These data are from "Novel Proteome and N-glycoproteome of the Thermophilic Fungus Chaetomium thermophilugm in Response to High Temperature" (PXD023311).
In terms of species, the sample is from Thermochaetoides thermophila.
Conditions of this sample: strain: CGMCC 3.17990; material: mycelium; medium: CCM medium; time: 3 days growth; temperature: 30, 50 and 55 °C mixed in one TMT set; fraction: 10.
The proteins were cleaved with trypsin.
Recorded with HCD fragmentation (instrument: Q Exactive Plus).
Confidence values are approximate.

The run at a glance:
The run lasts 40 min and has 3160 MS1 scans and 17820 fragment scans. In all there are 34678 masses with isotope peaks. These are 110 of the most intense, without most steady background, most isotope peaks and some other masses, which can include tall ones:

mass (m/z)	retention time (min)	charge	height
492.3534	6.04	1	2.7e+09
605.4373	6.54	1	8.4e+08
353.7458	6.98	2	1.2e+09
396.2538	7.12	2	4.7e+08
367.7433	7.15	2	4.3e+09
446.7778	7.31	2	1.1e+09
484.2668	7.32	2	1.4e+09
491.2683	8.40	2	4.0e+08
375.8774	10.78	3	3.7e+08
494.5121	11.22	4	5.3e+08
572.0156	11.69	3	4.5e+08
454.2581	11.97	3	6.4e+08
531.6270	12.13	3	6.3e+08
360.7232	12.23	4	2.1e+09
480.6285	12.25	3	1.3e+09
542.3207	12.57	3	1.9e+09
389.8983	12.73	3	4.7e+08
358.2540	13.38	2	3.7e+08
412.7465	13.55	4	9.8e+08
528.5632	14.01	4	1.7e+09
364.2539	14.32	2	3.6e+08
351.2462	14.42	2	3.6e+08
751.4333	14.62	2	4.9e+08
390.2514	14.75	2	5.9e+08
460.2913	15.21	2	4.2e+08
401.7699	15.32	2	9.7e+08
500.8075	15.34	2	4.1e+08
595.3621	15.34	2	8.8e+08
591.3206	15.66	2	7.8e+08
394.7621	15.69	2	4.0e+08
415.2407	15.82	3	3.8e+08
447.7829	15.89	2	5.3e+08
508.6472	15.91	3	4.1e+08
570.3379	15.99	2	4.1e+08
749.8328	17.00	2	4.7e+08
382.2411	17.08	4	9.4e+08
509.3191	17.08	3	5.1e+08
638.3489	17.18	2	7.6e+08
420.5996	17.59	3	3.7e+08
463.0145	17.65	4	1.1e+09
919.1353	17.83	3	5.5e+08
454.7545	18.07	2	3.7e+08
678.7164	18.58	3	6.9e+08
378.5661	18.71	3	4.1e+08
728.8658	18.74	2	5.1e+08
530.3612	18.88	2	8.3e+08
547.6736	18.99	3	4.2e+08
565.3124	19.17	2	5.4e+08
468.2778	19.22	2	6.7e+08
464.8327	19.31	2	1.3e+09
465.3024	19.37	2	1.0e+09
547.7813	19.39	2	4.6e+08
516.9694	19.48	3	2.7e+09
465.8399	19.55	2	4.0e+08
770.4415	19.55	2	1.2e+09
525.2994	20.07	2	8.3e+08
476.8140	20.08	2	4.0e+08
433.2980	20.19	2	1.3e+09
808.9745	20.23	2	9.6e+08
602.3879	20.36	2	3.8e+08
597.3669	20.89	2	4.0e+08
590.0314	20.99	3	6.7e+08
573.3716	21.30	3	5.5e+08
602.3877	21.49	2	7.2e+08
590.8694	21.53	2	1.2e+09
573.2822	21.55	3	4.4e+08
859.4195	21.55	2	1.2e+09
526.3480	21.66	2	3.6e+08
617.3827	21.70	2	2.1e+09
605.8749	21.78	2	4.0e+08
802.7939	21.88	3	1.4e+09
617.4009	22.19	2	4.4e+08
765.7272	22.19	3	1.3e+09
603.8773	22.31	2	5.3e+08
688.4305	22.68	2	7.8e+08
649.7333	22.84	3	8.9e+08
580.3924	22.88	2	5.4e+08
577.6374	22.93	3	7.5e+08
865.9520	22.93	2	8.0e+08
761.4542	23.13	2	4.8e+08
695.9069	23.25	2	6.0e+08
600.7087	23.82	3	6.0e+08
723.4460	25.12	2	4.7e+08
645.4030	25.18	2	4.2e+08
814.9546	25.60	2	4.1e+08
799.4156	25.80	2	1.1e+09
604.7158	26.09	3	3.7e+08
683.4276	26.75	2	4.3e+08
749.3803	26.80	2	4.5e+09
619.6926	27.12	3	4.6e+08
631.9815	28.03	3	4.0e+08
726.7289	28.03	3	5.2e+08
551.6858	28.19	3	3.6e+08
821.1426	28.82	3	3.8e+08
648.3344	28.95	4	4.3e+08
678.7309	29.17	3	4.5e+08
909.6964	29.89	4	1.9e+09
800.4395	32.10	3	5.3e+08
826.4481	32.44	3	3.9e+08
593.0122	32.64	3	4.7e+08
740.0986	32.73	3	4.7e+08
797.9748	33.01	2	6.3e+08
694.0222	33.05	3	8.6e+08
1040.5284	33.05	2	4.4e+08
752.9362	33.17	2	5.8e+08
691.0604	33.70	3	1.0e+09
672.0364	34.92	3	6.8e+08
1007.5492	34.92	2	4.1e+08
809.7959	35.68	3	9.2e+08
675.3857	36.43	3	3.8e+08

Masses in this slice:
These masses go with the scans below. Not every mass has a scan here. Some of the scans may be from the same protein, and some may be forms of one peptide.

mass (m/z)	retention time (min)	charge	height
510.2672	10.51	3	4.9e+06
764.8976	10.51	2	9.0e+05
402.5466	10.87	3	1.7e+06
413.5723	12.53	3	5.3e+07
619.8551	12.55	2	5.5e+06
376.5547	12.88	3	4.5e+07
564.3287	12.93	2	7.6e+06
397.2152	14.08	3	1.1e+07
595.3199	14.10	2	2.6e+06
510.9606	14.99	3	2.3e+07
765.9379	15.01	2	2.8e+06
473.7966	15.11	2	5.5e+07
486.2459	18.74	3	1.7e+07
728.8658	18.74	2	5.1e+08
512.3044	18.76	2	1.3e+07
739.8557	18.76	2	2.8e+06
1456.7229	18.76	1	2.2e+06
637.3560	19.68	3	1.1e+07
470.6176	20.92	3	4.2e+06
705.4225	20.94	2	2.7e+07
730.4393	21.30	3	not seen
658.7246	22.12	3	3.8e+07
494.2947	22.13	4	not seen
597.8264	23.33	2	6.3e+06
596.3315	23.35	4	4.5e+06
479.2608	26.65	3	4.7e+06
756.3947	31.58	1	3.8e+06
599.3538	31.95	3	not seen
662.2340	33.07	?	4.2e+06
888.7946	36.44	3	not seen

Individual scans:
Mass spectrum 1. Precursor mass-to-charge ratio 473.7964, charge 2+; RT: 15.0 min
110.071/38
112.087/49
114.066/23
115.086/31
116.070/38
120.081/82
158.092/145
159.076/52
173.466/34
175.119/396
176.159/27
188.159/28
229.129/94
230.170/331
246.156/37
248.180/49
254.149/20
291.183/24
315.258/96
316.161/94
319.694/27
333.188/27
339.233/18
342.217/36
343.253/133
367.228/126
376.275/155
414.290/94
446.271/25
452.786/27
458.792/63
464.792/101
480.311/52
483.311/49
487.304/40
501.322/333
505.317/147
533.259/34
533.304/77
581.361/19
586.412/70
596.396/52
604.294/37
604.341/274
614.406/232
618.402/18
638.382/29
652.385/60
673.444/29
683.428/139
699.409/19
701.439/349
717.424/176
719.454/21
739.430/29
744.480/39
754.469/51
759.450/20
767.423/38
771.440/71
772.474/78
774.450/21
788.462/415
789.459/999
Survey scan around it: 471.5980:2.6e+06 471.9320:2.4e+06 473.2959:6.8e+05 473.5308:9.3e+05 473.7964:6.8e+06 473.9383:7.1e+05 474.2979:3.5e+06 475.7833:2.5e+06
Candidate: [+229.1629]-LASISAR (high)
From: 2-deoxy-D-gluconate 3-dehydrogenase-like protein (CTHT_0011470, G0S0W4, Chaetomium thermophilum)
Marked peaks: R-NH3 immonium = 112.087, y1-NH3 = 158.092, internal-AS = 159.076, y1 = 175.119, y2-NH3 = 229.129, tag ion = 230.170, y2 = 246.156, a1 = 315.258, y3-NH3 = 316.161, y3 = 333.188, b1 = 343.253, b2 = 414.290, y4 = 446.271, p-H2O++ = 464.792, b3-H2O = 483.311, b3 = 501.322, y5 = 533.304, a4 = 586.412, b4-H2O = 596.396, y6 = 604.341, b4 = 614.406, a5 = 673.444, b5-H2O = 683.428, b5 = 701.439, a6 = 744.480, b6-H2O = 754.469, b6 = 772.474

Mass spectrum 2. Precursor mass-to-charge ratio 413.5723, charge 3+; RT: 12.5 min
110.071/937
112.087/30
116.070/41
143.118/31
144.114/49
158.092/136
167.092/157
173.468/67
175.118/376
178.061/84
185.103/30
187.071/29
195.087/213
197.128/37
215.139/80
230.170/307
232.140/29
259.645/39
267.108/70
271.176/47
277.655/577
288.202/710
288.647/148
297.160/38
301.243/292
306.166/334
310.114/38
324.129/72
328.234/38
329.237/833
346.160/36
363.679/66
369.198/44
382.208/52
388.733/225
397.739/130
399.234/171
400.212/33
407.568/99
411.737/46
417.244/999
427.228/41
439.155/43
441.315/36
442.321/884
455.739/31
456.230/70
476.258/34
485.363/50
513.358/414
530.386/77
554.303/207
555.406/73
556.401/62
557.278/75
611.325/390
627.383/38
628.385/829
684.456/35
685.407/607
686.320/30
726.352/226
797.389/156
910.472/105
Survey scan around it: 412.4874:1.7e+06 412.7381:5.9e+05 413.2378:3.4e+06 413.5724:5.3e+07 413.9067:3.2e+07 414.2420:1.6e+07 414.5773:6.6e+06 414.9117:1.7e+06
Candidate: [+229.1629]-VLADGHEIR (high)
From: 2-deoxy-D-gluconate 3-dehydrogenase-like protein (CTHT_0011470, G0S0W4, Chaetomium thermophilum)
Marked peaks: H immonium = 110.071, R-NH3 immonium = 112.087, y1-NH3 = 158.092, internal-GH-CO = 167.092, y1 = 175.118, internal-AD = 187.071, internal-GH = 195.087, tag ion = 230.170, internal-HE = 267.108, y2-NH3 = 271.176, y4++ = 277.655, y2 = 288.202, y5-H2O++ = 297.160, a1 = 301.243, y5++ = 306.166, internal-DGH = 310.114, internal-GHE = 324.129, b1 = 329.237, y6++ = 363.679, y3-H2O = 399.234, p-H2O+++ = 407.568, b6++ = 411.737, y3 = 417.244, internal-DGHE = 439.155, b2 = 442.321, y8++ = 455.739, b7++ = 476.258, a3 = 485.363, b3 = 513.358, y4 = 554.303, y5 = 611.325, b4 = 628.385, b5 = 685.407, y6 = 726.352, y7 = 797.389, y8 = 910.472
Probably mixed in: [+229.1629]-VILETSHGR, 3+, precursor 414.24. Ions: y2 = 232.140, y3 = 369.198, y4 = 456.230, b3 = 555.406, y5 = 557.278, y6 = 686.320

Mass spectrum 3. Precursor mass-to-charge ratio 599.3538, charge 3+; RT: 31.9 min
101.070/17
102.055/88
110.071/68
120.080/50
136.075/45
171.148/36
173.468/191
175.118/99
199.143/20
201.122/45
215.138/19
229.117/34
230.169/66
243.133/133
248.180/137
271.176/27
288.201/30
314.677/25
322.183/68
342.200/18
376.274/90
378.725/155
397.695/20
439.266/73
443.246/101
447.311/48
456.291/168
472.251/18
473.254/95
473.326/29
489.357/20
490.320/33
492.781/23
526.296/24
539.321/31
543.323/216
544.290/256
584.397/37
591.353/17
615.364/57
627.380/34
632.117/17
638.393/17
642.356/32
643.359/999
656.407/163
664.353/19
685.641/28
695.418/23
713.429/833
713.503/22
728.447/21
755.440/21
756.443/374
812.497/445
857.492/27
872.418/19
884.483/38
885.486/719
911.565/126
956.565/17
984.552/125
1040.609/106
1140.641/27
Candidate: [+229.1629]-GADAVIEVVGLSPALR (high)
From: Dehydrogenase-like protein (CTHT_0027390, G0S745, Chaetomium thermophilum)
Marked peaks: E immonium = 102.055, internal-VV-CO = 171.148, y1 = 175.118, internal-VV = 199.143, internal-LS = 201.122, internal-IE-CO = 215.138, internal-EV = 229.117, tag ion = 230.169, internal-IE = 243.133, y2-NH3 = 271.176, y2 = 288.201, internal-VIE = 342.200, y4-NH3 = 439.266, y4 = 456.291, b3 = 473.254, y5-NH3 = 526.296, y5 = 543.323, b4 = 544.290, a5 = 615.364, y6-H2O = 638.393, b5 = 643.359, y6 = 656.407, y7-H2O = 695.418, y7 = 713.429, a6 = 728.447, y15++ = 755.440, b6 = 756.443, y8 = 812.497, a7 = 857.492, b7 = 885.486, y9 = 911.565, a8 = 956.565, b8 = 984.552, y10 = 1040.609, b10 = 1140.641

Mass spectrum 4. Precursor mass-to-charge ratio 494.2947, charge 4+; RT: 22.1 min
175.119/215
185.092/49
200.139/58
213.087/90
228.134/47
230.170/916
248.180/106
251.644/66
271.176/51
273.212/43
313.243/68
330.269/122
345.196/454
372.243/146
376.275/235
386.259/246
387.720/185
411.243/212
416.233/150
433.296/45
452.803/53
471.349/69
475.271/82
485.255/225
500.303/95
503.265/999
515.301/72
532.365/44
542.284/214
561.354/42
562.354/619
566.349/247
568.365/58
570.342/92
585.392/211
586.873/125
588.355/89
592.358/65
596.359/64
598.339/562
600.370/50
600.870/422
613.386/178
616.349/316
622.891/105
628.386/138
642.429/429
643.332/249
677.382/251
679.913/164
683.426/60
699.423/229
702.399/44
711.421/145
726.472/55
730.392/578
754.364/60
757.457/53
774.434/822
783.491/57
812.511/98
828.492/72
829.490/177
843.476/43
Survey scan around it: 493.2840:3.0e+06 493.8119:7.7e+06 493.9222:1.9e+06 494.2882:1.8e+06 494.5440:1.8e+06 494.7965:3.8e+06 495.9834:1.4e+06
Candidate: [+229.1629]-DASINIK[+229.1629]PDWK[+229.1629] (high)
From: Eukaryotic translation initiation factor 3 subunit D (CTHT_0003590, G0RZN4, Chaetomium thermophilum)
Marked peaks: internal-PD-CO = 185.092, internal-IN-CO = 200.139, internal-PD = 213.087, internal-IN = 228.134, tag ion = 230.170, b1 = 345.196, y1 = 376.275, y4++ = 387.720, b2 = 416.233, internal-IK[+229.1629] = 471.349, a3 = 475.271, b3-H2O = 485.255, b3 = 503.265, y2 = 562.354, y5++ = 566.349, internal-K[+229.1629]PD = 570.342, internal-NIK[+229.1629] = 585.392, a4 = 588.355, b7-NH3++ = 592.358, b4-H2O = 598.339, b7++ = 600.870, b4 = 616.349, y6++ = 622.891, y3 = 677.382, y7++ = 679.913, internal-IK[+229.1629]PD = 683.426, a5 = 702.399, b5 = 730.392, y4 = 774.434, b6 = 843.476

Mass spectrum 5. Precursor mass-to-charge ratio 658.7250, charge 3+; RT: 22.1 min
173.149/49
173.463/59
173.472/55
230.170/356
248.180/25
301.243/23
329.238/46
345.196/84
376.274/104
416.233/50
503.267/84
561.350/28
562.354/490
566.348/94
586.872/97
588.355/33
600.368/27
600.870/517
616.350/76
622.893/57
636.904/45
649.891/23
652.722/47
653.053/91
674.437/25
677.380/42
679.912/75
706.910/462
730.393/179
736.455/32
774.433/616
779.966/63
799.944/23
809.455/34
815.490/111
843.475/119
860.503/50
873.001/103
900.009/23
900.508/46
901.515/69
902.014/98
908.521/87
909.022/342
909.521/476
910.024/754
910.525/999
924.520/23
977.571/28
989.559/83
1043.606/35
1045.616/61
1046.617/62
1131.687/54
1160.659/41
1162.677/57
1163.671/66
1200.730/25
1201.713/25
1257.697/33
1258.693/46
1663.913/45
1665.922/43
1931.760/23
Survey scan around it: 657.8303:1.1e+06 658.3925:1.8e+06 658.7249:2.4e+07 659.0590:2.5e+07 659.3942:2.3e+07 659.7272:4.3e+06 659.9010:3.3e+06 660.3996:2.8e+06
The same neutral mass as scan 4, at another charge and at about the same time. Shared peaks include that scan's b7++, y1, y2, y3, y4, y5++, y6++ and y7++.
Candidate: [+229.1629]-DASINIK[+229.1629]PDWK[+229.1629] (high)
From: Eukaryotic translation initiation factor 3 subunit D (CTHT_0003590, G0RZN4, Chaetomium thermophilum)
Marked peaks: tag ion = 230.170, b1 = 345.196, y1 = 376.274, b2 = 416.233, b3 = 503.267, y2 = 562.354, y5++ = 566.348, a4 = 588.355, b7++ = 600.870, b4 = 616.350, y6++ = 622.893, p-H2O+++ = 652.722, p-NH3+++ = 653.053, y3 = 677.380, y7++ = 679.912, b9++ = 706.910, b5 = 730.393, y8++ = 736.455, y4 = 774.433, y9++ = 779.966, b10++ = 799.944, y10++ = 815.490, b6 = 843.475, y5 = 1131.687, b7 = 1200.730

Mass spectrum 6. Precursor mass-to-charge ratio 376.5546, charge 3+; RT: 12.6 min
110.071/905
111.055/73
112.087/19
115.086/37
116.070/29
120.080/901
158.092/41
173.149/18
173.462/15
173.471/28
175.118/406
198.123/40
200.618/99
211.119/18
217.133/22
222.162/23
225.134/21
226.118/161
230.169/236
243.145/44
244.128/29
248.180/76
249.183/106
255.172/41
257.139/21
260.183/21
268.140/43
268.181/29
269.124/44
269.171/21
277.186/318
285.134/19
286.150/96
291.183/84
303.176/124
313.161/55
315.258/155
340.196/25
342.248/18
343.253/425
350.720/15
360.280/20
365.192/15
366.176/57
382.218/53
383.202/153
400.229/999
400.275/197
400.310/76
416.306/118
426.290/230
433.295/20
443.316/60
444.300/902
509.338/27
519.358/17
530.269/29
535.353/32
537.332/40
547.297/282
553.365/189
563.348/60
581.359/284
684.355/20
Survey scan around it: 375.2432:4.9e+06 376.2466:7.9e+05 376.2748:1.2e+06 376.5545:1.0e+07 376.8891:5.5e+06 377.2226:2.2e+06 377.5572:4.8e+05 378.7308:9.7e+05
Candidate: [+229.1629]-LTHFPQR (high)
From: Dolichyl-diphosphooligosaccharide--protein glycosyltransferase subunit STT3 (CTHT_0009650, G0S0D7, Chaetomium thermophilum)
Marked peaks: H immonium = 110.071, R-NH3 immonium = 112.087, F immonium = 120.080, y1-NH3 = 158.092, y1 = 175.118, internal-PQ-CO = 198.123, y3++ = 200.618, internal-PQ = 226.118, tag ion = 230.169, internal-HF-CO = 257.139, internal-HF = 285.134, y2-NH3 = 286.150, b3++ = 291.183, y2 = 303.176, a1 = 315.258, b1 = 343.253, y3-H2O = 382.218, y3-NH3 = 383.202, y3 = 400.229, a2 = 416.306, b2-H2O = 426.290, b2 = 444.300, y4-NH3 = 530.269, y4 = 547.297, a3 = 553.365, b3-H2O = 563.348, b3 = 581.359, y5 = 684.355

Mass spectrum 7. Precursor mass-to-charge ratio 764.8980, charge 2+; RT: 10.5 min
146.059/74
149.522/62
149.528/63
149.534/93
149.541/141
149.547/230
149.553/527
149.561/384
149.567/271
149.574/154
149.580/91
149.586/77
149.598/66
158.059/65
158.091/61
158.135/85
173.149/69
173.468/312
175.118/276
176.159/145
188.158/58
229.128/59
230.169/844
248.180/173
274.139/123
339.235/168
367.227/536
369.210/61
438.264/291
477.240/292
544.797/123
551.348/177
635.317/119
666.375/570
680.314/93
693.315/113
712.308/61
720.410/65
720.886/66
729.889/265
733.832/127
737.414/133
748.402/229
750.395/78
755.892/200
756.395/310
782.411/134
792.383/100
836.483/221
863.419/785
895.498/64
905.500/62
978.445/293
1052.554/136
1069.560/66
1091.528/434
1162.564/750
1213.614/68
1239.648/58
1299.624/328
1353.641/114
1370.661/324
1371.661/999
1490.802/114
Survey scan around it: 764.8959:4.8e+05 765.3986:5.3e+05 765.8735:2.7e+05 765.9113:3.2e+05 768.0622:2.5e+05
Candidate: [+229.1629]-HALDAVSEGSSAR (high)
From: Enoyl reductase (ER) domain-containing protein (CTHT_0017840, G0S2N2, Chaetomium thermophilum)
Marked peaks: y1-NH3 = 158.091, y1 = 175.118, y2-NH3 = 229.128, tag ion = 230.169, a1 = 339.235, b1 = 367.227, b2 = 438.264, y5 = 477.240, b3 = 551.348, b4 = 666.375, y7 = 693.315, b5 = 737.414, p-H2O++ = 755.892, p-H2O++ isotope = 756.395, y8 = 792.383, b6 = 836.483, y9 = 863.419, b7-H2O = 905.500, y10 = 978.445, b8 = 1052.554, y11 = 1091.528, y12 = 1162.564

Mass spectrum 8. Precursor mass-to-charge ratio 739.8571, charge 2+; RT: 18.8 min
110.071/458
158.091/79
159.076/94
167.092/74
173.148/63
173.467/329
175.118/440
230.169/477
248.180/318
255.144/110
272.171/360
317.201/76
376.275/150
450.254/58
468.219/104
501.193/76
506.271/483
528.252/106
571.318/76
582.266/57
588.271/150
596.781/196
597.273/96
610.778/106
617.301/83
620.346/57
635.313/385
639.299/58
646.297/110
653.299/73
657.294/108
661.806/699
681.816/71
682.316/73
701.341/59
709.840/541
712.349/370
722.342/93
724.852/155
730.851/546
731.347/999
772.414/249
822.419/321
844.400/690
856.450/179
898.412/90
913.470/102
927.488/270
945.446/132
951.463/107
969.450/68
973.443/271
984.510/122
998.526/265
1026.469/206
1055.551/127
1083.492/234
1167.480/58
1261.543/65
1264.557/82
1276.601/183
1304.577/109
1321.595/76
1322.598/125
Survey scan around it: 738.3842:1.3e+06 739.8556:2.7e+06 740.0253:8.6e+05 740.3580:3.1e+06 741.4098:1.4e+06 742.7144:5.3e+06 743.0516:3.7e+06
Candidate: [+229.1629]-SYINDEPSFR and a sodium ion in place of a proton (+21.982 Da), position not fixed by the fragments (low)
From: Transaldolase (CTHT_0013420, G0S1F6, Chaetomium thermophilum), if the peptide is right
Marked peaks: y1-NH3 = 158.091, y1 = 175.118, tag ion = 230.169, b1 = 317.201, y4 = 506.271, y5-H2O = 617.301, y5 = 635.313, p-H2O++ = 730.851, p-NH3++ = 731.347, b5 = 844.400, a6 = 945.446, b6 = 973.443

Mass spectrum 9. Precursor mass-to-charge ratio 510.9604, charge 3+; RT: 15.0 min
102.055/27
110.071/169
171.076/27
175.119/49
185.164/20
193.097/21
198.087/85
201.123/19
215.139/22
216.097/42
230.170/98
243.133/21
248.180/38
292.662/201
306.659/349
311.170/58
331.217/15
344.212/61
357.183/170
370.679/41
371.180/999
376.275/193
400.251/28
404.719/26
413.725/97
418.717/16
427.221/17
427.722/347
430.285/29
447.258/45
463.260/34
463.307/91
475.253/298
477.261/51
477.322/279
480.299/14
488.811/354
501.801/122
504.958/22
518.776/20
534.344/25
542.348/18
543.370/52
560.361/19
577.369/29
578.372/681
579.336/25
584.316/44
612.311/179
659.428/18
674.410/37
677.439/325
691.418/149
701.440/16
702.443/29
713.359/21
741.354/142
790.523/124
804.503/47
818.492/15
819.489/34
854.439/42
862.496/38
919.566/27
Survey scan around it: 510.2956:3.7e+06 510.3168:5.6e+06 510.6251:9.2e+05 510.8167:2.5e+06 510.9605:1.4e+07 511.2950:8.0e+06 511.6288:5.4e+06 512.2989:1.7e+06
Candidate: [+229.1629]-NMHELVTTK[+229.1629] (high)
From: DNA-directed RNA polymerase subunit (CTHT_0009270, G0S099, Chaetomium thermophilum)
Marked peaks: E immonium = 102.055, H immonium = 110.071, internal-VT = 201.123, internal-EL-CO = 215.139, tag ion = 230.170, internal-EL = 243.133, b3++ = 306.659, b1 = 344.212, b4++ = 371.180, y1 = 376.275, b5-H2O++ = 418.717, b5++ = 427.722, a2 = 447.258, b2 = 475.253, b6++ = 477.261, y2 = 477.322, p-H2O+++ = 504.958, b7-H2O++ = 518.776, y3-H2O = 560.361, y3 = 578.372, a3 = 584.316, b3 = 612.311, y4-H2O = 659.428, y4 = 677.439, a4 = 713.359, b4 = 741.354, y5 = 790.523, b5 = 854.439, y6 = 919.566

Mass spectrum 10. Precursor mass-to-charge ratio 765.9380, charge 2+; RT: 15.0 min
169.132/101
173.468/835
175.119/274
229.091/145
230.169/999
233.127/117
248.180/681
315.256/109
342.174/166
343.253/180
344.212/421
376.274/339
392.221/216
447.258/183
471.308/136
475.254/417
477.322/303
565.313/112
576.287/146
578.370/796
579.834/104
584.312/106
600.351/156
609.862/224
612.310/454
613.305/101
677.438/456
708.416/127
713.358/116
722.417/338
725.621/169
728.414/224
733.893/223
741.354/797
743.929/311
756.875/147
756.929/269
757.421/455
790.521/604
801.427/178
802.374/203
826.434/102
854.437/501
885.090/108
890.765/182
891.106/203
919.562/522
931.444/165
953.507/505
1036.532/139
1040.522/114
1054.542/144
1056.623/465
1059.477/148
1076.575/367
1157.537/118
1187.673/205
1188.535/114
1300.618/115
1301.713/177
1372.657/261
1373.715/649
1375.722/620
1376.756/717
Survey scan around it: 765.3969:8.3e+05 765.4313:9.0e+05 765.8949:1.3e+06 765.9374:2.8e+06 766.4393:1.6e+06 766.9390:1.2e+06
The same neutral mass as scan 9, at another charge and at about the same time. The peaks in common include that scan's b4, b5, y1, y2, y3, y4, y5 and y6.
Candidate: [+229.1629]-NMHELVTTK[+229.1629] (high)
From: DNA-directed RNA polymerase subunit (CTHT_0009270, G0S099, Chaetomium thermophilum)
Marked peaks: tag ion = 230.169, b1 = 344.212, y1 = 376.274, a2 = 447.258, b2 = 475.254, y2 = 477.322, y3 = 578.370, a3 = 584.312, b3 = 612.310, y4 = 677.438, a4 = 713.358, b4 = 741.354, p-H2O++ = 756.929, p-NH3++ = 757.421, y5 = 790.521, b5 = 854.437, y6 = 919.562, b6 = 953.507, y7 = 1056.623, y8 = 1187.673

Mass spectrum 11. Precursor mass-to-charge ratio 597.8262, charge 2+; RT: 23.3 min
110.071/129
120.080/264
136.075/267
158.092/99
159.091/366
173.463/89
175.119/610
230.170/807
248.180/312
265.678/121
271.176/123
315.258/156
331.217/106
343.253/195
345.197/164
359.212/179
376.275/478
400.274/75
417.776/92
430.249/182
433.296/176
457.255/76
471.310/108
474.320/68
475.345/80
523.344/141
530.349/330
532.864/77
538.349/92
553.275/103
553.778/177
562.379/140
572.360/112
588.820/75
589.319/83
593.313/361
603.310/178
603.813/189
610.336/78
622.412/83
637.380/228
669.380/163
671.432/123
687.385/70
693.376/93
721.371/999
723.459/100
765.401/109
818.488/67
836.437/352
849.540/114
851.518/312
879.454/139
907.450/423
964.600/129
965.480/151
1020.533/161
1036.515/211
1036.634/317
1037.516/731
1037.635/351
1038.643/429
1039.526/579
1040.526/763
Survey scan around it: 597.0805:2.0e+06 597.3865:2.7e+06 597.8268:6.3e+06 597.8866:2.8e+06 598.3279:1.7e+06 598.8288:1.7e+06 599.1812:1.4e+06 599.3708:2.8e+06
Candidate: [+229.1629]-EAYQWLR (high)
From: Dolichyl-diphosphooligosaccharide--protein glycosyltransferase subunit STT3 (CTHT_0009650, G0S0D7, Chaetomium thermophilum)
Marked peaks: Y immonium = 136.075, y1-NH3 = 158.092, W immonium = 159.091, y1 = 175.119, tag ion = 230.170, y2-NH3 = 271.176, a1 = 331.217, b1 = 359.212, b2 = 430.249, y3-NH3 = 457.255, p-H2O++ = 588.820, p-H2O++ isotope = 589.319, b3 = 593.313, a4 = 693.376, b4 = 721.371, y5 = 765.401, y6 = 836.437, a5 = 879.454, b5 = 907.450, b6 = 1020.533
Probably mixed in: [+229.1629]-LGATVFK[+229.1629], 2+, precursor 597.39. Ions: y1 = 376.275, b2 = 400.274, b3 = 471.310, y2 = 523.344, b4 = 572.360, y3 = 622.412, y4 = 723.459, y6 = 851.518

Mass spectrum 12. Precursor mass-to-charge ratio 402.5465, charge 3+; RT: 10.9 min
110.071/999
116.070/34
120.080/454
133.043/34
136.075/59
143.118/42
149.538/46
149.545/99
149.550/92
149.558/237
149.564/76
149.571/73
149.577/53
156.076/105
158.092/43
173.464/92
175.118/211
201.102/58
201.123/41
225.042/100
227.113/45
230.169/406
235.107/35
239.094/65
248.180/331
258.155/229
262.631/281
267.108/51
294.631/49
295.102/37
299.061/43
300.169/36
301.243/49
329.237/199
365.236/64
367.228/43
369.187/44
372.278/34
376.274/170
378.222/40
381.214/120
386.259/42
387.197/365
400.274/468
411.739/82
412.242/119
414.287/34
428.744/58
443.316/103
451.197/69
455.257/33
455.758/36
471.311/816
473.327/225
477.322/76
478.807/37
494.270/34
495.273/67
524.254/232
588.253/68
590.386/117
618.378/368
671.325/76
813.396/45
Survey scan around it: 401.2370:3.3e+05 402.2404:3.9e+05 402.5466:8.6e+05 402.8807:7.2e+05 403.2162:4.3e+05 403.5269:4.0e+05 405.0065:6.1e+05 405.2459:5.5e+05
Candidate: [+229.1629]-VAAFHEM[+15.9949]R (high)
From: Enoyl reductase (ER) domain-containing protein (CTHT_0017840, G0S2N2, Chaetomium thermophilum)
Marked peaks: H immonium = 110.071, F immonium = 120.080, y1-NH3 = 158.092, y1 = 175.118, tag ion = 230.169, y2-CH4SO = 258.155, y4-CH4SO++ = 262.631, internal-HE = 267.108, y4++ = 294.631, a1 = 301.243, b1 = 329.237, a2 = 372.278, b5++ = 378.222, p-CH4SO+++ = 381.214, y3-CH4SO = 387.197, b2 = 400.274, a3 = 443.316, y3 = 451.197, b3 = 471.311, y4-CH4SO = 524.254, y4 = 588.253, a4 = 590.386, b4 = 618.378, y5-CH4SO = 671.325, y7-CH4SO = 813.396

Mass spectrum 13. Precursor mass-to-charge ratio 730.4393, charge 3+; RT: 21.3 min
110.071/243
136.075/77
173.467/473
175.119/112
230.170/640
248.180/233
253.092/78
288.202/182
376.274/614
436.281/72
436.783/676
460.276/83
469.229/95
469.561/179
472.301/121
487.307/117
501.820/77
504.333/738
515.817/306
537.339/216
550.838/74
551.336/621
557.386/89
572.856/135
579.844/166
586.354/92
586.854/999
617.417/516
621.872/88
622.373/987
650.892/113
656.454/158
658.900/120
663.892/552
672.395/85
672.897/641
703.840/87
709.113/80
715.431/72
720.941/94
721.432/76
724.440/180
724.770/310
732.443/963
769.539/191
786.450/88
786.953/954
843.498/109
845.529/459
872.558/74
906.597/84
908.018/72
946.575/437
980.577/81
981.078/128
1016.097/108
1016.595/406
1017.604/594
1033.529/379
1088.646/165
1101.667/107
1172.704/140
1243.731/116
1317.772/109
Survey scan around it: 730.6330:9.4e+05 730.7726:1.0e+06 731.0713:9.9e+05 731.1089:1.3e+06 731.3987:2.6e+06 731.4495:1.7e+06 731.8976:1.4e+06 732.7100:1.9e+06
Candidate: [+229.1629]-K[+229.1629]LD[+57.0215]ASAAATLDIQK[+229.1629] (medium)
From: Transaldolase (CTHT_0013420, G0S1F6, Chaetomium thermophilum), if the peptide is right
Marked peaks: tag ion = 230.170, y1 = 376.274, b3++ = 436.783, b4++ = 472.301, y2-NH3 = 487.307, y2 = 504.333, b5++ = 515.817, b6++ = 551.336, b7++ = 586.854, y3 = 617.417, b8++ = 622.373, b9-H2O++ = 663.892, b9++ = 672.897, p-H2O+++ = 724.440, p-NH3+++ = 724.770, y4 = 732.443, b11++ = 786.953, b12++ = 843.498, y5 = 845.529, b3 = 872.558, y6 = 946.575, y7 = 1017.604, y8 = 1088.646, b6 = 1101.667, b7 = 1172.704, b8 = 1243.731

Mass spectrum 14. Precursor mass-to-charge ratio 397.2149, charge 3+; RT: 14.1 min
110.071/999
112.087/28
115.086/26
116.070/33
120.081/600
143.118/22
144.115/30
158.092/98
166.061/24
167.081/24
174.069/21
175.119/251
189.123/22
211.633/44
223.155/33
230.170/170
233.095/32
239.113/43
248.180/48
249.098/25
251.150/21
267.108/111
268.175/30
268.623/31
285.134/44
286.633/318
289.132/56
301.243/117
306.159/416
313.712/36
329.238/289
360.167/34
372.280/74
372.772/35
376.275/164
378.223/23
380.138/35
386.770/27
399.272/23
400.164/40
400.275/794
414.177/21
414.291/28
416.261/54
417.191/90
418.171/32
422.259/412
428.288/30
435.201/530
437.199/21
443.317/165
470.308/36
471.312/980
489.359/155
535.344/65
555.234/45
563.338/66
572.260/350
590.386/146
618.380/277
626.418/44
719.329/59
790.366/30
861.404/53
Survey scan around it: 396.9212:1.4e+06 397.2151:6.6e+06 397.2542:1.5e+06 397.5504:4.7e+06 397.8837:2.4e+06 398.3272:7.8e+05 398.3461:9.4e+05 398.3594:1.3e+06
Compared with scan 12, this peptide measures about 15.99 Da lighter. The peaks in common include that scan's b1, b2, b3, b4, b5++ and y1. Moved by the same mass, divided by the ion's charge: that scan's y3 to 435.201, y4 to 572.260, y4++ to 286.633.
Candidate: [+229.1629]-VAAFHEMR (high)
From: Enoyl reductase (ER) domain-containing protein (CTHT_0017840, G0S2N2, Chaetomium thermophilum)
Marked peaks: H immonium = 110.071, R-NH3 immonium = 112.087, F immonium = 120.081, y1-NH3 = 158.092, y1 = 175.119, tag ion = 230.170, internal-HE-CO = 239.113, internal-HE-H2O = 249.098, internal-HE = 267.108, internal-FH = 285.134, y4++ = 286.633, y2-NH3 = 289.132, a1 = 301.243, y2 = 306.159, b1 = 329.238, y5++ = 360.167, a2 = 372.280, b5++ = 378.223, b2 = 400.275, internal-FHE = 414.177, y3-H2O = 417.191, y3-NH3 = 418.171, y3 = 435.201, a3 = 443.317, b3 = 471.312, y4-NH3 = 555.234, y4 = 572.260, a4 = 590.386, b4 = 618.380, y5 = 719.329, y6 = 790.366, y7 = 861.404

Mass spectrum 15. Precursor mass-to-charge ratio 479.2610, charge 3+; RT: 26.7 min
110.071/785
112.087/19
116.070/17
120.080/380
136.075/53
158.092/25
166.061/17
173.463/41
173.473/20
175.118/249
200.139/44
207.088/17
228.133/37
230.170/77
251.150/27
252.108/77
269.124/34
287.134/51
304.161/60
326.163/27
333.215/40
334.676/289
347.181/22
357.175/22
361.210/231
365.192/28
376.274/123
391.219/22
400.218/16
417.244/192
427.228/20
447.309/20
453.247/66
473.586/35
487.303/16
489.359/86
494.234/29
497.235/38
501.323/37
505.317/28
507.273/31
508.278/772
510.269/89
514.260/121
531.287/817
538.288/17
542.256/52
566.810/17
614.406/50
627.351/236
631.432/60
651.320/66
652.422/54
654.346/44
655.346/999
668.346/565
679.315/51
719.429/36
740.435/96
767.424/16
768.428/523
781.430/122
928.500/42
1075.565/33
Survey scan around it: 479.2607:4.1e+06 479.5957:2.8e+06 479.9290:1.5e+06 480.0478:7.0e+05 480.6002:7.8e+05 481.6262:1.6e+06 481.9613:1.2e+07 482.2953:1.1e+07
Candidate: [+229.1629]-MFFLHNLER (high)
From: DNA-directed RNA polymerase subunit (CTHT_0009270, G0S099, Chaetomium thermophilum)
Marked peaks: H immonium = 110.071, R-NH3 immonium = 112.087, F immonium = 120.080, y1-NH3 = 158.092, y1 = 175.118, internal-NL-CO = 200.139, internal-NL = 228.133, tag ion = 230.170, internal-LH = 251.150, internal-HN = 252.108, y2-NH3 = 287.134, y2 = 304.161, y5-NH3++ = 326.163, a1 = 333.215, y5++ = 334.676, internal-NLE = 357.175, b1 = 361.210, internal-LHN = 365.192, y6++ = 391.219, y3-NH3 = 400.218, y3 = 417.244, b5++ = 453.247, p-NH3+++ = 473.586, internal-HNLE = 494.234, b2 = 508.278, b6++ = 510.269, y4-NH3 = 514.260, y4 = 531.287, y8++ = 538.288, b7++ = 566.810, a3 = 627.351, y5-NH3 = 651.320, b3 = 655.346, y5 = 668.346, a4 = 740.435, b4 = 768.428, y6 = 781.430, y7 = 928.500, y8 = 1075.565

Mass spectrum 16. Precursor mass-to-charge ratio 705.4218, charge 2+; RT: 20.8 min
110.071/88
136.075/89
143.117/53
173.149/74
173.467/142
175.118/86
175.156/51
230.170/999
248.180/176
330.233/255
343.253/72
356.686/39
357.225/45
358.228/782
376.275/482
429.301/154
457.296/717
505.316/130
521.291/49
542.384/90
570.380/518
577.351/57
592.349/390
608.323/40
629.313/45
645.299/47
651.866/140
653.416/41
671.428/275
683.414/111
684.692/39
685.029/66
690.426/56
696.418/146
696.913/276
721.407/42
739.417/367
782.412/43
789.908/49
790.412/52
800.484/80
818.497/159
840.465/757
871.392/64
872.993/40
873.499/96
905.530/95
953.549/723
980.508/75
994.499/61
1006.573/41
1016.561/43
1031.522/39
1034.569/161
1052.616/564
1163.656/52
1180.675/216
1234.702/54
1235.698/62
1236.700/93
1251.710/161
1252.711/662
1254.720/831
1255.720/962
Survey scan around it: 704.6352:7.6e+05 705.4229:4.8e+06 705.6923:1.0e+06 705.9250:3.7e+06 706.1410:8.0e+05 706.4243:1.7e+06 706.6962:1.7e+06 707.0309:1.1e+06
Candidate: [+229.1629]-QVITFSEK[+229.1629] (high)
From: Uncharacterized protein (CTHT_0069900, G0SHG1, Chaetomium thermophilum)
Marked peaks: tag ion = 230.170, a1 = 330.233, b1 = 358.228, y1 = 376.275, a2 = 429.301, b2 = 457.296, y2 = 505.316, a3 = 542.384, b3 = 570.380, y3 = 592.349, b4-H2O = 653.416, b4 = 671.428, p-H2O++ = 696.418, p-NH3++ = 696.913, y4-H2O = 721.407, y4 = 739.417, b5-H2O = 800.484, b5 = 818.497, y5 = 840.465, b6 = 905.530, y6 = 953.549, a7 = 1006.573, b7-H2O = 1016.561, b7 = 1034.569, y7 = 1052.616

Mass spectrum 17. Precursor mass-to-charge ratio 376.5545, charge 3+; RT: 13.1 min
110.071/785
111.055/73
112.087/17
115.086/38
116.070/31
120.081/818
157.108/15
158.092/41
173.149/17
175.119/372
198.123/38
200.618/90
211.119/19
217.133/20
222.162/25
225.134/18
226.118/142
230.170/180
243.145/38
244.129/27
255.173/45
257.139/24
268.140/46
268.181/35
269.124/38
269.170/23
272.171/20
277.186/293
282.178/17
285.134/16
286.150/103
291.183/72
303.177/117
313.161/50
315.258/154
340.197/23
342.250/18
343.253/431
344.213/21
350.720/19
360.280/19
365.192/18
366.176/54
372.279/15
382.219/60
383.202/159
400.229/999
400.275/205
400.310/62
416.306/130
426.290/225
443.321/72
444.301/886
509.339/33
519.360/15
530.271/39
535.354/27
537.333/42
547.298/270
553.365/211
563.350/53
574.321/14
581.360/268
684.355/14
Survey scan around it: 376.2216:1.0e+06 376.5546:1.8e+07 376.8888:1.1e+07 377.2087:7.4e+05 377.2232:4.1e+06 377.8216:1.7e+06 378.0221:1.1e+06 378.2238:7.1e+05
Same precursor as scan 6. The peaks in common include that scan's b3, b3++, y1, y2, y3, y3++, y4 and y5.
Candidate: [+229.1629]-LTHFPQR (high)
From: Dolichyl-diphosphooligosaccharide--protein glycosyltransferase subunit STT3 (CTHT_0009650, G0S0D7, Chaetomium thermophilum)
Marked peaks: H immonium = 110.071, R-NH3 immonium = 112.087, F immonium = 120.081, y1-H2O = 157.108, y1-NH3 = 158.092, y1 = 175.119, internal-PQ-CO = 198.123, y3++ = 200.618, internal-PQ = 226.118, tag ion = 230.170, internal-HF-CO = 257.139, b3-H2O++ = 282.178, internal-HF = 285.134, y2-NH3 = 286.150, b3++ = 291.183, y2 = 303.177, a1 = 315.258, b1 = 343.253, y3-H2O = 382.219, y3-NH3 = 383.202, y3 = 400.229, a2 = 416.306, b2-H2O = 426.290, b2 = 444.301, y4-NH3 = 530.271, y4 = 547.298, a3 = 553.365, b3-H2O = 563.350, b3 = 581.360, y5 = 684.355

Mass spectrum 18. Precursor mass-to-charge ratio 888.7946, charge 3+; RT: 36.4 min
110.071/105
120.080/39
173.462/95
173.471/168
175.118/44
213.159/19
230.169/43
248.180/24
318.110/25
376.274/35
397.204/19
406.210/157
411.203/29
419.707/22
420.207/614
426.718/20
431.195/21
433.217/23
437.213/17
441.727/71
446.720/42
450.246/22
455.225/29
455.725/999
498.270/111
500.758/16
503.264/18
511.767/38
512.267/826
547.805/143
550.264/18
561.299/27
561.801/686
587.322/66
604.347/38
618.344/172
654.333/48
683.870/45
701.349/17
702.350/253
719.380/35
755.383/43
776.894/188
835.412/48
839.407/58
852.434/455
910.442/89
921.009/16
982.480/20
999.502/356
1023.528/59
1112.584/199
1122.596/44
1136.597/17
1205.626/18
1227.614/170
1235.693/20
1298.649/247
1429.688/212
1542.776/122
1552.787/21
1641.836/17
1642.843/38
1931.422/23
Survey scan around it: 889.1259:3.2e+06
Candidate: [+229.1629]-EIDDHALVLMADIFPTGFFGAR (high)
From: Dehydrogenase-like protein (CTHT_0027390, G0S745, Chaetomium thermophilum)
Marked peaks: H immonium = 110.071, F immonium = 120.080, y1 = 175.118, internal-LV = 213.159, tag ion = 230.169, internal-MAD = 318.110, b5-H2O++ = 411.203, b5++ = 420.207, y8++ = 426.718, internal-LMAD = 431.195, y4-NH3 = 433.217, internal-DHAL = 437.213, b6-H2O++ = 446.720, y4 = 450.246, b6++ = 455.725, b7-H2O++ = 503.264, b7++ = 512.267, internal-PTGFF = 550.264, b8++ = 561.801, b3 = 587.322, b9++ = 618.344, y6 = 654.333, b10++ = 683.870, b4 = 702.350, b11++ = 719.380, y7 = 755.383, b12++ = 776.894, y8-NH3 = 835.412, b5 = 839.407, y8 = 852.434, b6 = 910.442, y9-NH3 = 982.480, y9 = 999.502, b7 = 1023.528, y10 = 1112.584, b8 = 1122.596, y11 = 1227.614, y12 = 1298.649, y13 = 1429.688, y14 = 1542.776, b12 = 1552.787, y15 = 1641.836

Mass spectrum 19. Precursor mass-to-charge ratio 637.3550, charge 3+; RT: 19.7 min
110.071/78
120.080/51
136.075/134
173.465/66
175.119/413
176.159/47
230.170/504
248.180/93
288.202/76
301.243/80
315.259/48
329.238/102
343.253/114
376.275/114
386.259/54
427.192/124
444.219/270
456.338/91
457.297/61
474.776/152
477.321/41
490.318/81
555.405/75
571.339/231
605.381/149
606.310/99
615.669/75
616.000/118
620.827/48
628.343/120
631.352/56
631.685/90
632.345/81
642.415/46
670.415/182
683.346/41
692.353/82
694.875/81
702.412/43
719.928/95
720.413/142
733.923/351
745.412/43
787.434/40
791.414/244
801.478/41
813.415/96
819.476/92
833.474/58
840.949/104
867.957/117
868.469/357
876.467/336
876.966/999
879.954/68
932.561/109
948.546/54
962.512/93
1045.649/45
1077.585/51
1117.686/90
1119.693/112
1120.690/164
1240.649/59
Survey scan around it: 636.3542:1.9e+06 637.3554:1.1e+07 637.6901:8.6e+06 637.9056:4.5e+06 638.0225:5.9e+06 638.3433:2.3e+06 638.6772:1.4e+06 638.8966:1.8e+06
Candidate: [+229.1629]-VGANVYEFK[+229.1629]PGDR (high)
From: Enoyl reductase (ER) domain-containing protein (CTHT_0017840, G0S2N2, Chaetomium thermophilum)
Marked peaks: F immonium = 120.080, Y immonium = 136.075, y1 = 175.119, tag ion = 230.170, a1 = 301.243, b1 = 329.238, b2 = 386.259, y4-NH3 = 427.192, y4 = 444.219, b3 = 457.297, y6++ = 474.776, b4 = 571.339, y8++ = 620.827, p-H2O+++ = 631.352, p-NH3+++ = 631.685, b9++ = 733.923, y12++ = 791.414, y5 = 801.478, b6 = 833.474, b12++ = 868.469, y6 = 948.546, b7 = 962.512, y7 = 1077.585, y8 = 1240.649

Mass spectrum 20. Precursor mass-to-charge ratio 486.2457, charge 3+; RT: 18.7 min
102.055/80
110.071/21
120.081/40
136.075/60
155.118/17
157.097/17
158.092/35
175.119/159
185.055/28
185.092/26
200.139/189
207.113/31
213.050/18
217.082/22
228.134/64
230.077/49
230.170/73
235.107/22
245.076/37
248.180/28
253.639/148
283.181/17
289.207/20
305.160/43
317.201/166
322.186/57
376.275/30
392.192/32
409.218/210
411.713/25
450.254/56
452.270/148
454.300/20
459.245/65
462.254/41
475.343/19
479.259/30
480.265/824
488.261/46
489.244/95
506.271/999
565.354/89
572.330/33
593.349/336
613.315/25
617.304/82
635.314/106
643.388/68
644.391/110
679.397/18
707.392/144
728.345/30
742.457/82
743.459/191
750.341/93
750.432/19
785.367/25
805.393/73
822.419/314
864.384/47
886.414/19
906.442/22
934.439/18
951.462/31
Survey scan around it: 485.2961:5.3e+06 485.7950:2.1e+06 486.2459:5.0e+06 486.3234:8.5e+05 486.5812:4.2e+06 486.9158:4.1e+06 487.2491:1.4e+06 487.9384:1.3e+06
Candidate: [+229.1629]-SYINDEPSFR (high)
From: Transaldolase (CTHT_0013420, G0S1F6, Chaetomium thermophilum)
Marked peaks: E immonium = 102.055, F immonium = 120.081, Y immonium = 136.075, internal-PS-CO = 157.097, y1-NH3 = 158.092, y1 = 175.119, internal-PS = 185.092, internal-IN-CO = 200.139, internal-SF-CO = 207.113, internal-DE-CO = 217.082, internal-IN = 228.134, internal-ND = 230.077, tag ion = 230.170, internal-SF = 235.107, internal-DE = 245.076, y4++ = 253.639, a1 = 289.207, y2-NH3 = 305.160, b1 = 317.201, y2 = 322.186, y3-NH3 = 392.192, y3 = 409.218, a2 = 452.270, b2-H2O = 462.254, b2 = 480.265, y4-H2O = 488.261, y4 = 506.271, a3 = 565.354, b3 = 593.349, y5-H2O = 617.304, y5 = 635.314, a4 = 679.397, b4 = 707.392, y6 = 750.341, b5-NH3 = 805.393, b5 = 822.419, y7 = 864.384, b6-NH3 = 934.439, b6 = 951.462

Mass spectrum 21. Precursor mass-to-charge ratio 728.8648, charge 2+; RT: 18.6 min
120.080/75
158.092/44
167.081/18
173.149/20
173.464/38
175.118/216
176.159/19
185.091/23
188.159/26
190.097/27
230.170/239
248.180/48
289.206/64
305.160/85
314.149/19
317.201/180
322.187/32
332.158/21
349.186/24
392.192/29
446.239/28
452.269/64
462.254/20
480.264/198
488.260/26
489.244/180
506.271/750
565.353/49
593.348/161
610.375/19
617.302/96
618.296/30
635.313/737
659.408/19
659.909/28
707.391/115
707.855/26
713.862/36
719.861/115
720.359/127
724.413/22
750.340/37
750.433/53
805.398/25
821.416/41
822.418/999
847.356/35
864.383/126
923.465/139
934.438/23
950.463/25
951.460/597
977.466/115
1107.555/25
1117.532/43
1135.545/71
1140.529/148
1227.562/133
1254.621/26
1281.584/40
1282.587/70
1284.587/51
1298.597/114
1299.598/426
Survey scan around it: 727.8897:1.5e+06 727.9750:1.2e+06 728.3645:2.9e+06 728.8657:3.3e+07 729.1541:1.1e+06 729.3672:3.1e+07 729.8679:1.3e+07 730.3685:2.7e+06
The same neutral mass as scan 20, in a different charge state and at about the same time. Shared peaks include that scan's b5, b6, y1, y2, y4, y5, y6 and y7.
Candidate: [+229.1629]-SYINDEPSFR (high)
From: Transaldolase (CTHT_0013420, G0S1F6, Chaetomium thermophilum)
Marked peaks: F immonium = 120.080, y1-NH3 = 158.092, internal-PS-H2O = 167.081, y1 = 175.118, internal-PS = 185.091, tag ion = 230.170, a1 = 289.206, y2-NH3 = 305.160, internal-PSF-H2O = 314.149, b1 = 317.201, y2 = 322.187, internal-PSF = 332.158, y3-NH3 = 392.192, a2 = 452.269, b2-H2O = 462.254, b2 = 480.264, y4-H2O = 488.260, y4 = 506.271, a3 = 565.353, b3 = 593.348, y5-H2O = 617.302, y5 = 635.313, b4 = 707.391, p-H2O++ = 719.861, p-NH3++ = 720.359, y6 = 750.340, b5-NH3 = 805.398, b5 = 822.418, y7-NH3 = 847.356, y7 = 864.383, a6 = 923.465, b6-NH3 = 934.438, b6 = 951.460, y8 = 977.466, a8 = 1107.555, b8-H2O = 1117.532, b8 = 1135.545, y9 = 1140.529

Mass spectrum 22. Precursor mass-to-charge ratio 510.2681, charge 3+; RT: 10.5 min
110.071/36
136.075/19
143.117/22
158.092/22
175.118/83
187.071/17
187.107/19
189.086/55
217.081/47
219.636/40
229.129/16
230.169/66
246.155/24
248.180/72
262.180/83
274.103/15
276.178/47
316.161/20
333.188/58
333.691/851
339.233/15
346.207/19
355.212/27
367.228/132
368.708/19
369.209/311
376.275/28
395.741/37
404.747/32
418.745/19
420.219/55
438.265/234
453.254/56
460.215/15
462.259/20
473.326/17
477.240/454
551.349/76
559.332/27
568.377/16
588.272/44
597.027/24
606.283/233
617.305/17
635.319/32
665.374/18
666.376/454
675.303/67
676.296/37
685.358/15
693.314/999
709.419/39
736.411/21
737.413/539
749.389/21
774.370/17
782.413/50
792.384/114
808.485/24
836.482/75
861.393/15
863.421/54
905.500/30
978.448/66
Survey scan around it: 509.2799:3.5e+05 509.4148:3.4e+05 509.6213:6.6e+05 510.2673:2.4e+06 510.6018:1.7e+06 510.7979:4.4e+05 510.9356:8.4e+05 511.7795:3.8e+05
The same neutral mass as scan 7, in a different charge state and at about the same time. Shared peaks include scan 7's b5, b6, y1, y5, y7, y8, y9 and y10.
Candidate: [+229.1629]-HALDAVSEGSSAR (high)
From: Enoyl reductase (ER) domain-containing protein (CTHT_0017840, G0S2N2, Chaetomium thermophilum)
Marked peaks: H immonium = 110.071, y1-NH3 = 158.092, y1 = 175.118, internal-DA = 187.071, internal-VS = 187.107, internal-SE-CO = 189.086, internal-SE = 217.081, b2++ = 219.636, y2-NH3 = 229.129, tag ion = 230.169, y2 = 246.155, internal-SEG = 274.103, b3++ = 276.178, y3-NH3 = 316.161, y3 = 333.188, b4++ = 333.691, a1 = 339.233, b1 = 367.228, b5++ = 369.209, b6++ = 418.745, y4 = 420.219, b2 = 438.265, b7-H2O++ = 453.254, y5-NH3 = 460.215, b7++ = 462.259, y5 = 477.240, b3 = 551.349, y6-H2O = 588.272, y6 = 606.283, b4 = 666.376, y7-H2O = 675.303, y7 = 693.314, a5 = 709.419, b5 = 737.413, y8-H2O = 774.370, y8 = 792.384, a6 = 808.485, b6 = 836.482, y9 = 863.421, b7-H2O = 905.500, y10 = 978.448

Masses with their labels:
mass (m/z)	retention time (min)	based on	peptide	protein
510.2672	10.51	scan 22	[+229.1629]-HALDAVSEGSSAR	Enoyl reductase (ER) domain-containing protein (G0S2N2)
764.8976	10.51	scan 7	[+229.1629]-HALDAVSEGSSAR	Enoyl reductase (ER) domain-containing protein (G0S2N2)
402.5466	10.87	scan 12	[+229.1629]-VAAFHEM[+15.9949]R	Enoyl reductase (ER) domain-containing protein (G0S2N2)
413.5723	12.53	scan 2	[+229.1629]-VLADGHEIR	2-deoxy-D-gluconate 3-dehydrogenase-like protein (G0S0W4)
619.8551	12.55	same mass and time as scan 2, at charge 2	[+229.1629]-VLADGHEIR	2-deoxy-D-gluconate 3-dehydrogenase-like protein (G0S0W4)
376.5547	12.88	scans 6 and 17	[+229.1629]-LTHFPQR	Dolichyl-diphosphooligosaccharide--protein glycosyltransferase subunit STT3 (G0S0D7)
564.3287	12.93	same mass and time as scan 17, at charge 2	[+229.1629]-LTHFPQR	Dolichyl-diphosphooligosaccharide--protein glycosyltransferase subunit STT3 (G0S0D7)
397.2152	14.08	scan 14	[+229.1629]-VAAFHEMR	Enoyl reductase (ER) domain-containing protein (G0S2N2)
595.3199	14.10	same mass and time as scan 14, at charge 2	[+229.1629]-VAAFHEMR	Enoyl reductase (ER) domain-containing protein (G0S2N2)
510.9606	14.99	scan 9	[+229.1629]-NMHELVTTK[+229.1629]	DNA-directed RNA polymerase subunit (G0S099)
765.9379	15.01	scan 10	[+229.1629]-NMHELVTTK[+229.1629]	DNA-directed RNA polymerase subunit (G0S099)
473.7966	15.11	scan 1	[+229.1629]-LASISAR	2-deoxy-D-gluconate 3-dehydrogenase-like protein (G0S0W4)
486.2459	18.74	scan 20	[+229.1629]-SYINDEPSFR	Transaldolase (G0S1F6)
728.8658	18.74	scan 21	[+229.1629]-SYINDEPSFR	Transaldolase (G0S1F6)
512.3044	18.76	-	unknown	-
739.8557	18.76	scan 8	[+229.1629]-SYINDEPSFR + a sodium ion in place of a proton (+21.982 Da) (site open) (only a guess)	Transaldolase (G0S1F6), if the peptide is right
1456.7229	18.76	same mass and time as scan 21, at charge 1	[+229.1629]-SYINDEPSFR	Transaldolase (G0S1F6)
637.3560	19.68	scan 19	[+229.1629]-VGANVYEFK[+229.1629]PGDR	Enoyl reductase (ER) domain-containing protein (G0S2N2)
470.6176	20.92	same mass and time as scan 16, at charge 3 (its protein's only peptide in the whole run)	[+229.1629]-QVITFSEK[+229.1629]	Uncharacterized protein (G0SHG1) (rests on one peptide)
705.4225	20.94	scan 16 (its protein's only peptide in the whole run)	[+229.1629]-QVITFSEK[+229.1629]	Uncharacterized protein (G0SHG1) (rests on one peptide)
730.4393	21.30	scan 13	[+229.1629]-K[+229.1629]LD[+57.0215]ASAAATLDIQK[+229.1629] (uncertain)	Transaldolase (G0S1F6), if the peptide is right
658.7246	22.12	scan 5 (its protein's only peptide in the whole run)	[+229.1629]-DASINIK[+229.1629]PDWK[+229.1629]	Eukaryotic translation initiation factor 3 subunit D (G0RZN4) (rests on one peptide)
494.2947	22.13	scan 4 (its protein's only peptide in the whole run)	[+229.1629]-DASINIK[+229.1629]PDWK[+229.1629]	Eukaryotic translation initiation factor 3 subunit D (G0RZN4) (rests on one peptide)
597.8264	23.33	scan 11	[+229.1629]-EAYQWLR	Dolichyl-diphosphooligosaccharide--protein glycosyltransferase subunit STT3 (G0S0D7)
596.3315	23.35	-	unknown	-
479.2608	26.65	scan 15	[+229.1629]-MFFLHNLER	DNA-directed RNA polymerase subunit (G0S099)
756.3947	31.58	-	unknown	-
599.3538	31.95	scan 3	[+229.1629]-GADAVIEVVGLSPALR	Dehydrogenase-like protein (G0S745)
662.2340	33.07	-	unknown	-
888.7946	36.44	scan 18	[+229.1629]-EIDDHALVLMADIFPTGFFGAR	Dehydrogenase-like protein (G0S745)

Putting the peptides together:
- Scans 1 and 2: 2 peptides of 2-deoxy-D-gluconate 3-dehydrogenase-like protein (CTHT_0011470, G0S0W4, Chaetomium thermophilum). These scans cover residues 85-93 and 218-224 of its 259 residues.
- Scans 3 and 18: 2 peptides of Dehydrogenase-like protein (CTHT_0027390, G0S745, Chaetomium thermophilum). These scans cover residues 138-159 and 242-257 of its 350 residues.
- Scans 6, 11 and 17: 2 peptides of Dolichyl-diphosphooligosaccharide--protein glycosyltransferase subunit STT3 (CTHT_0009650, G0S0D7, Chaetomium thermophilum). These scans cover residues 113-119 and 715-721 of its 935 residues.
- Scans 7, 12, 14, 19 and 22: 3 peptides of Enoyl reductase (ER) domain-containing protein (CTHT_0017840, G0S2N2, Chaetomium thermophilum). These scans cover residues 66-86 and 216-228 of its 345 residues.
- Scans 9, 10 and 15: 2 peptides of DNA-directed RNA polymerase subunit (CTHT_0009270, G0S099, Chaetomium thermophilum). These scans cover residues 1-9 and 21-29 of its 171 residues.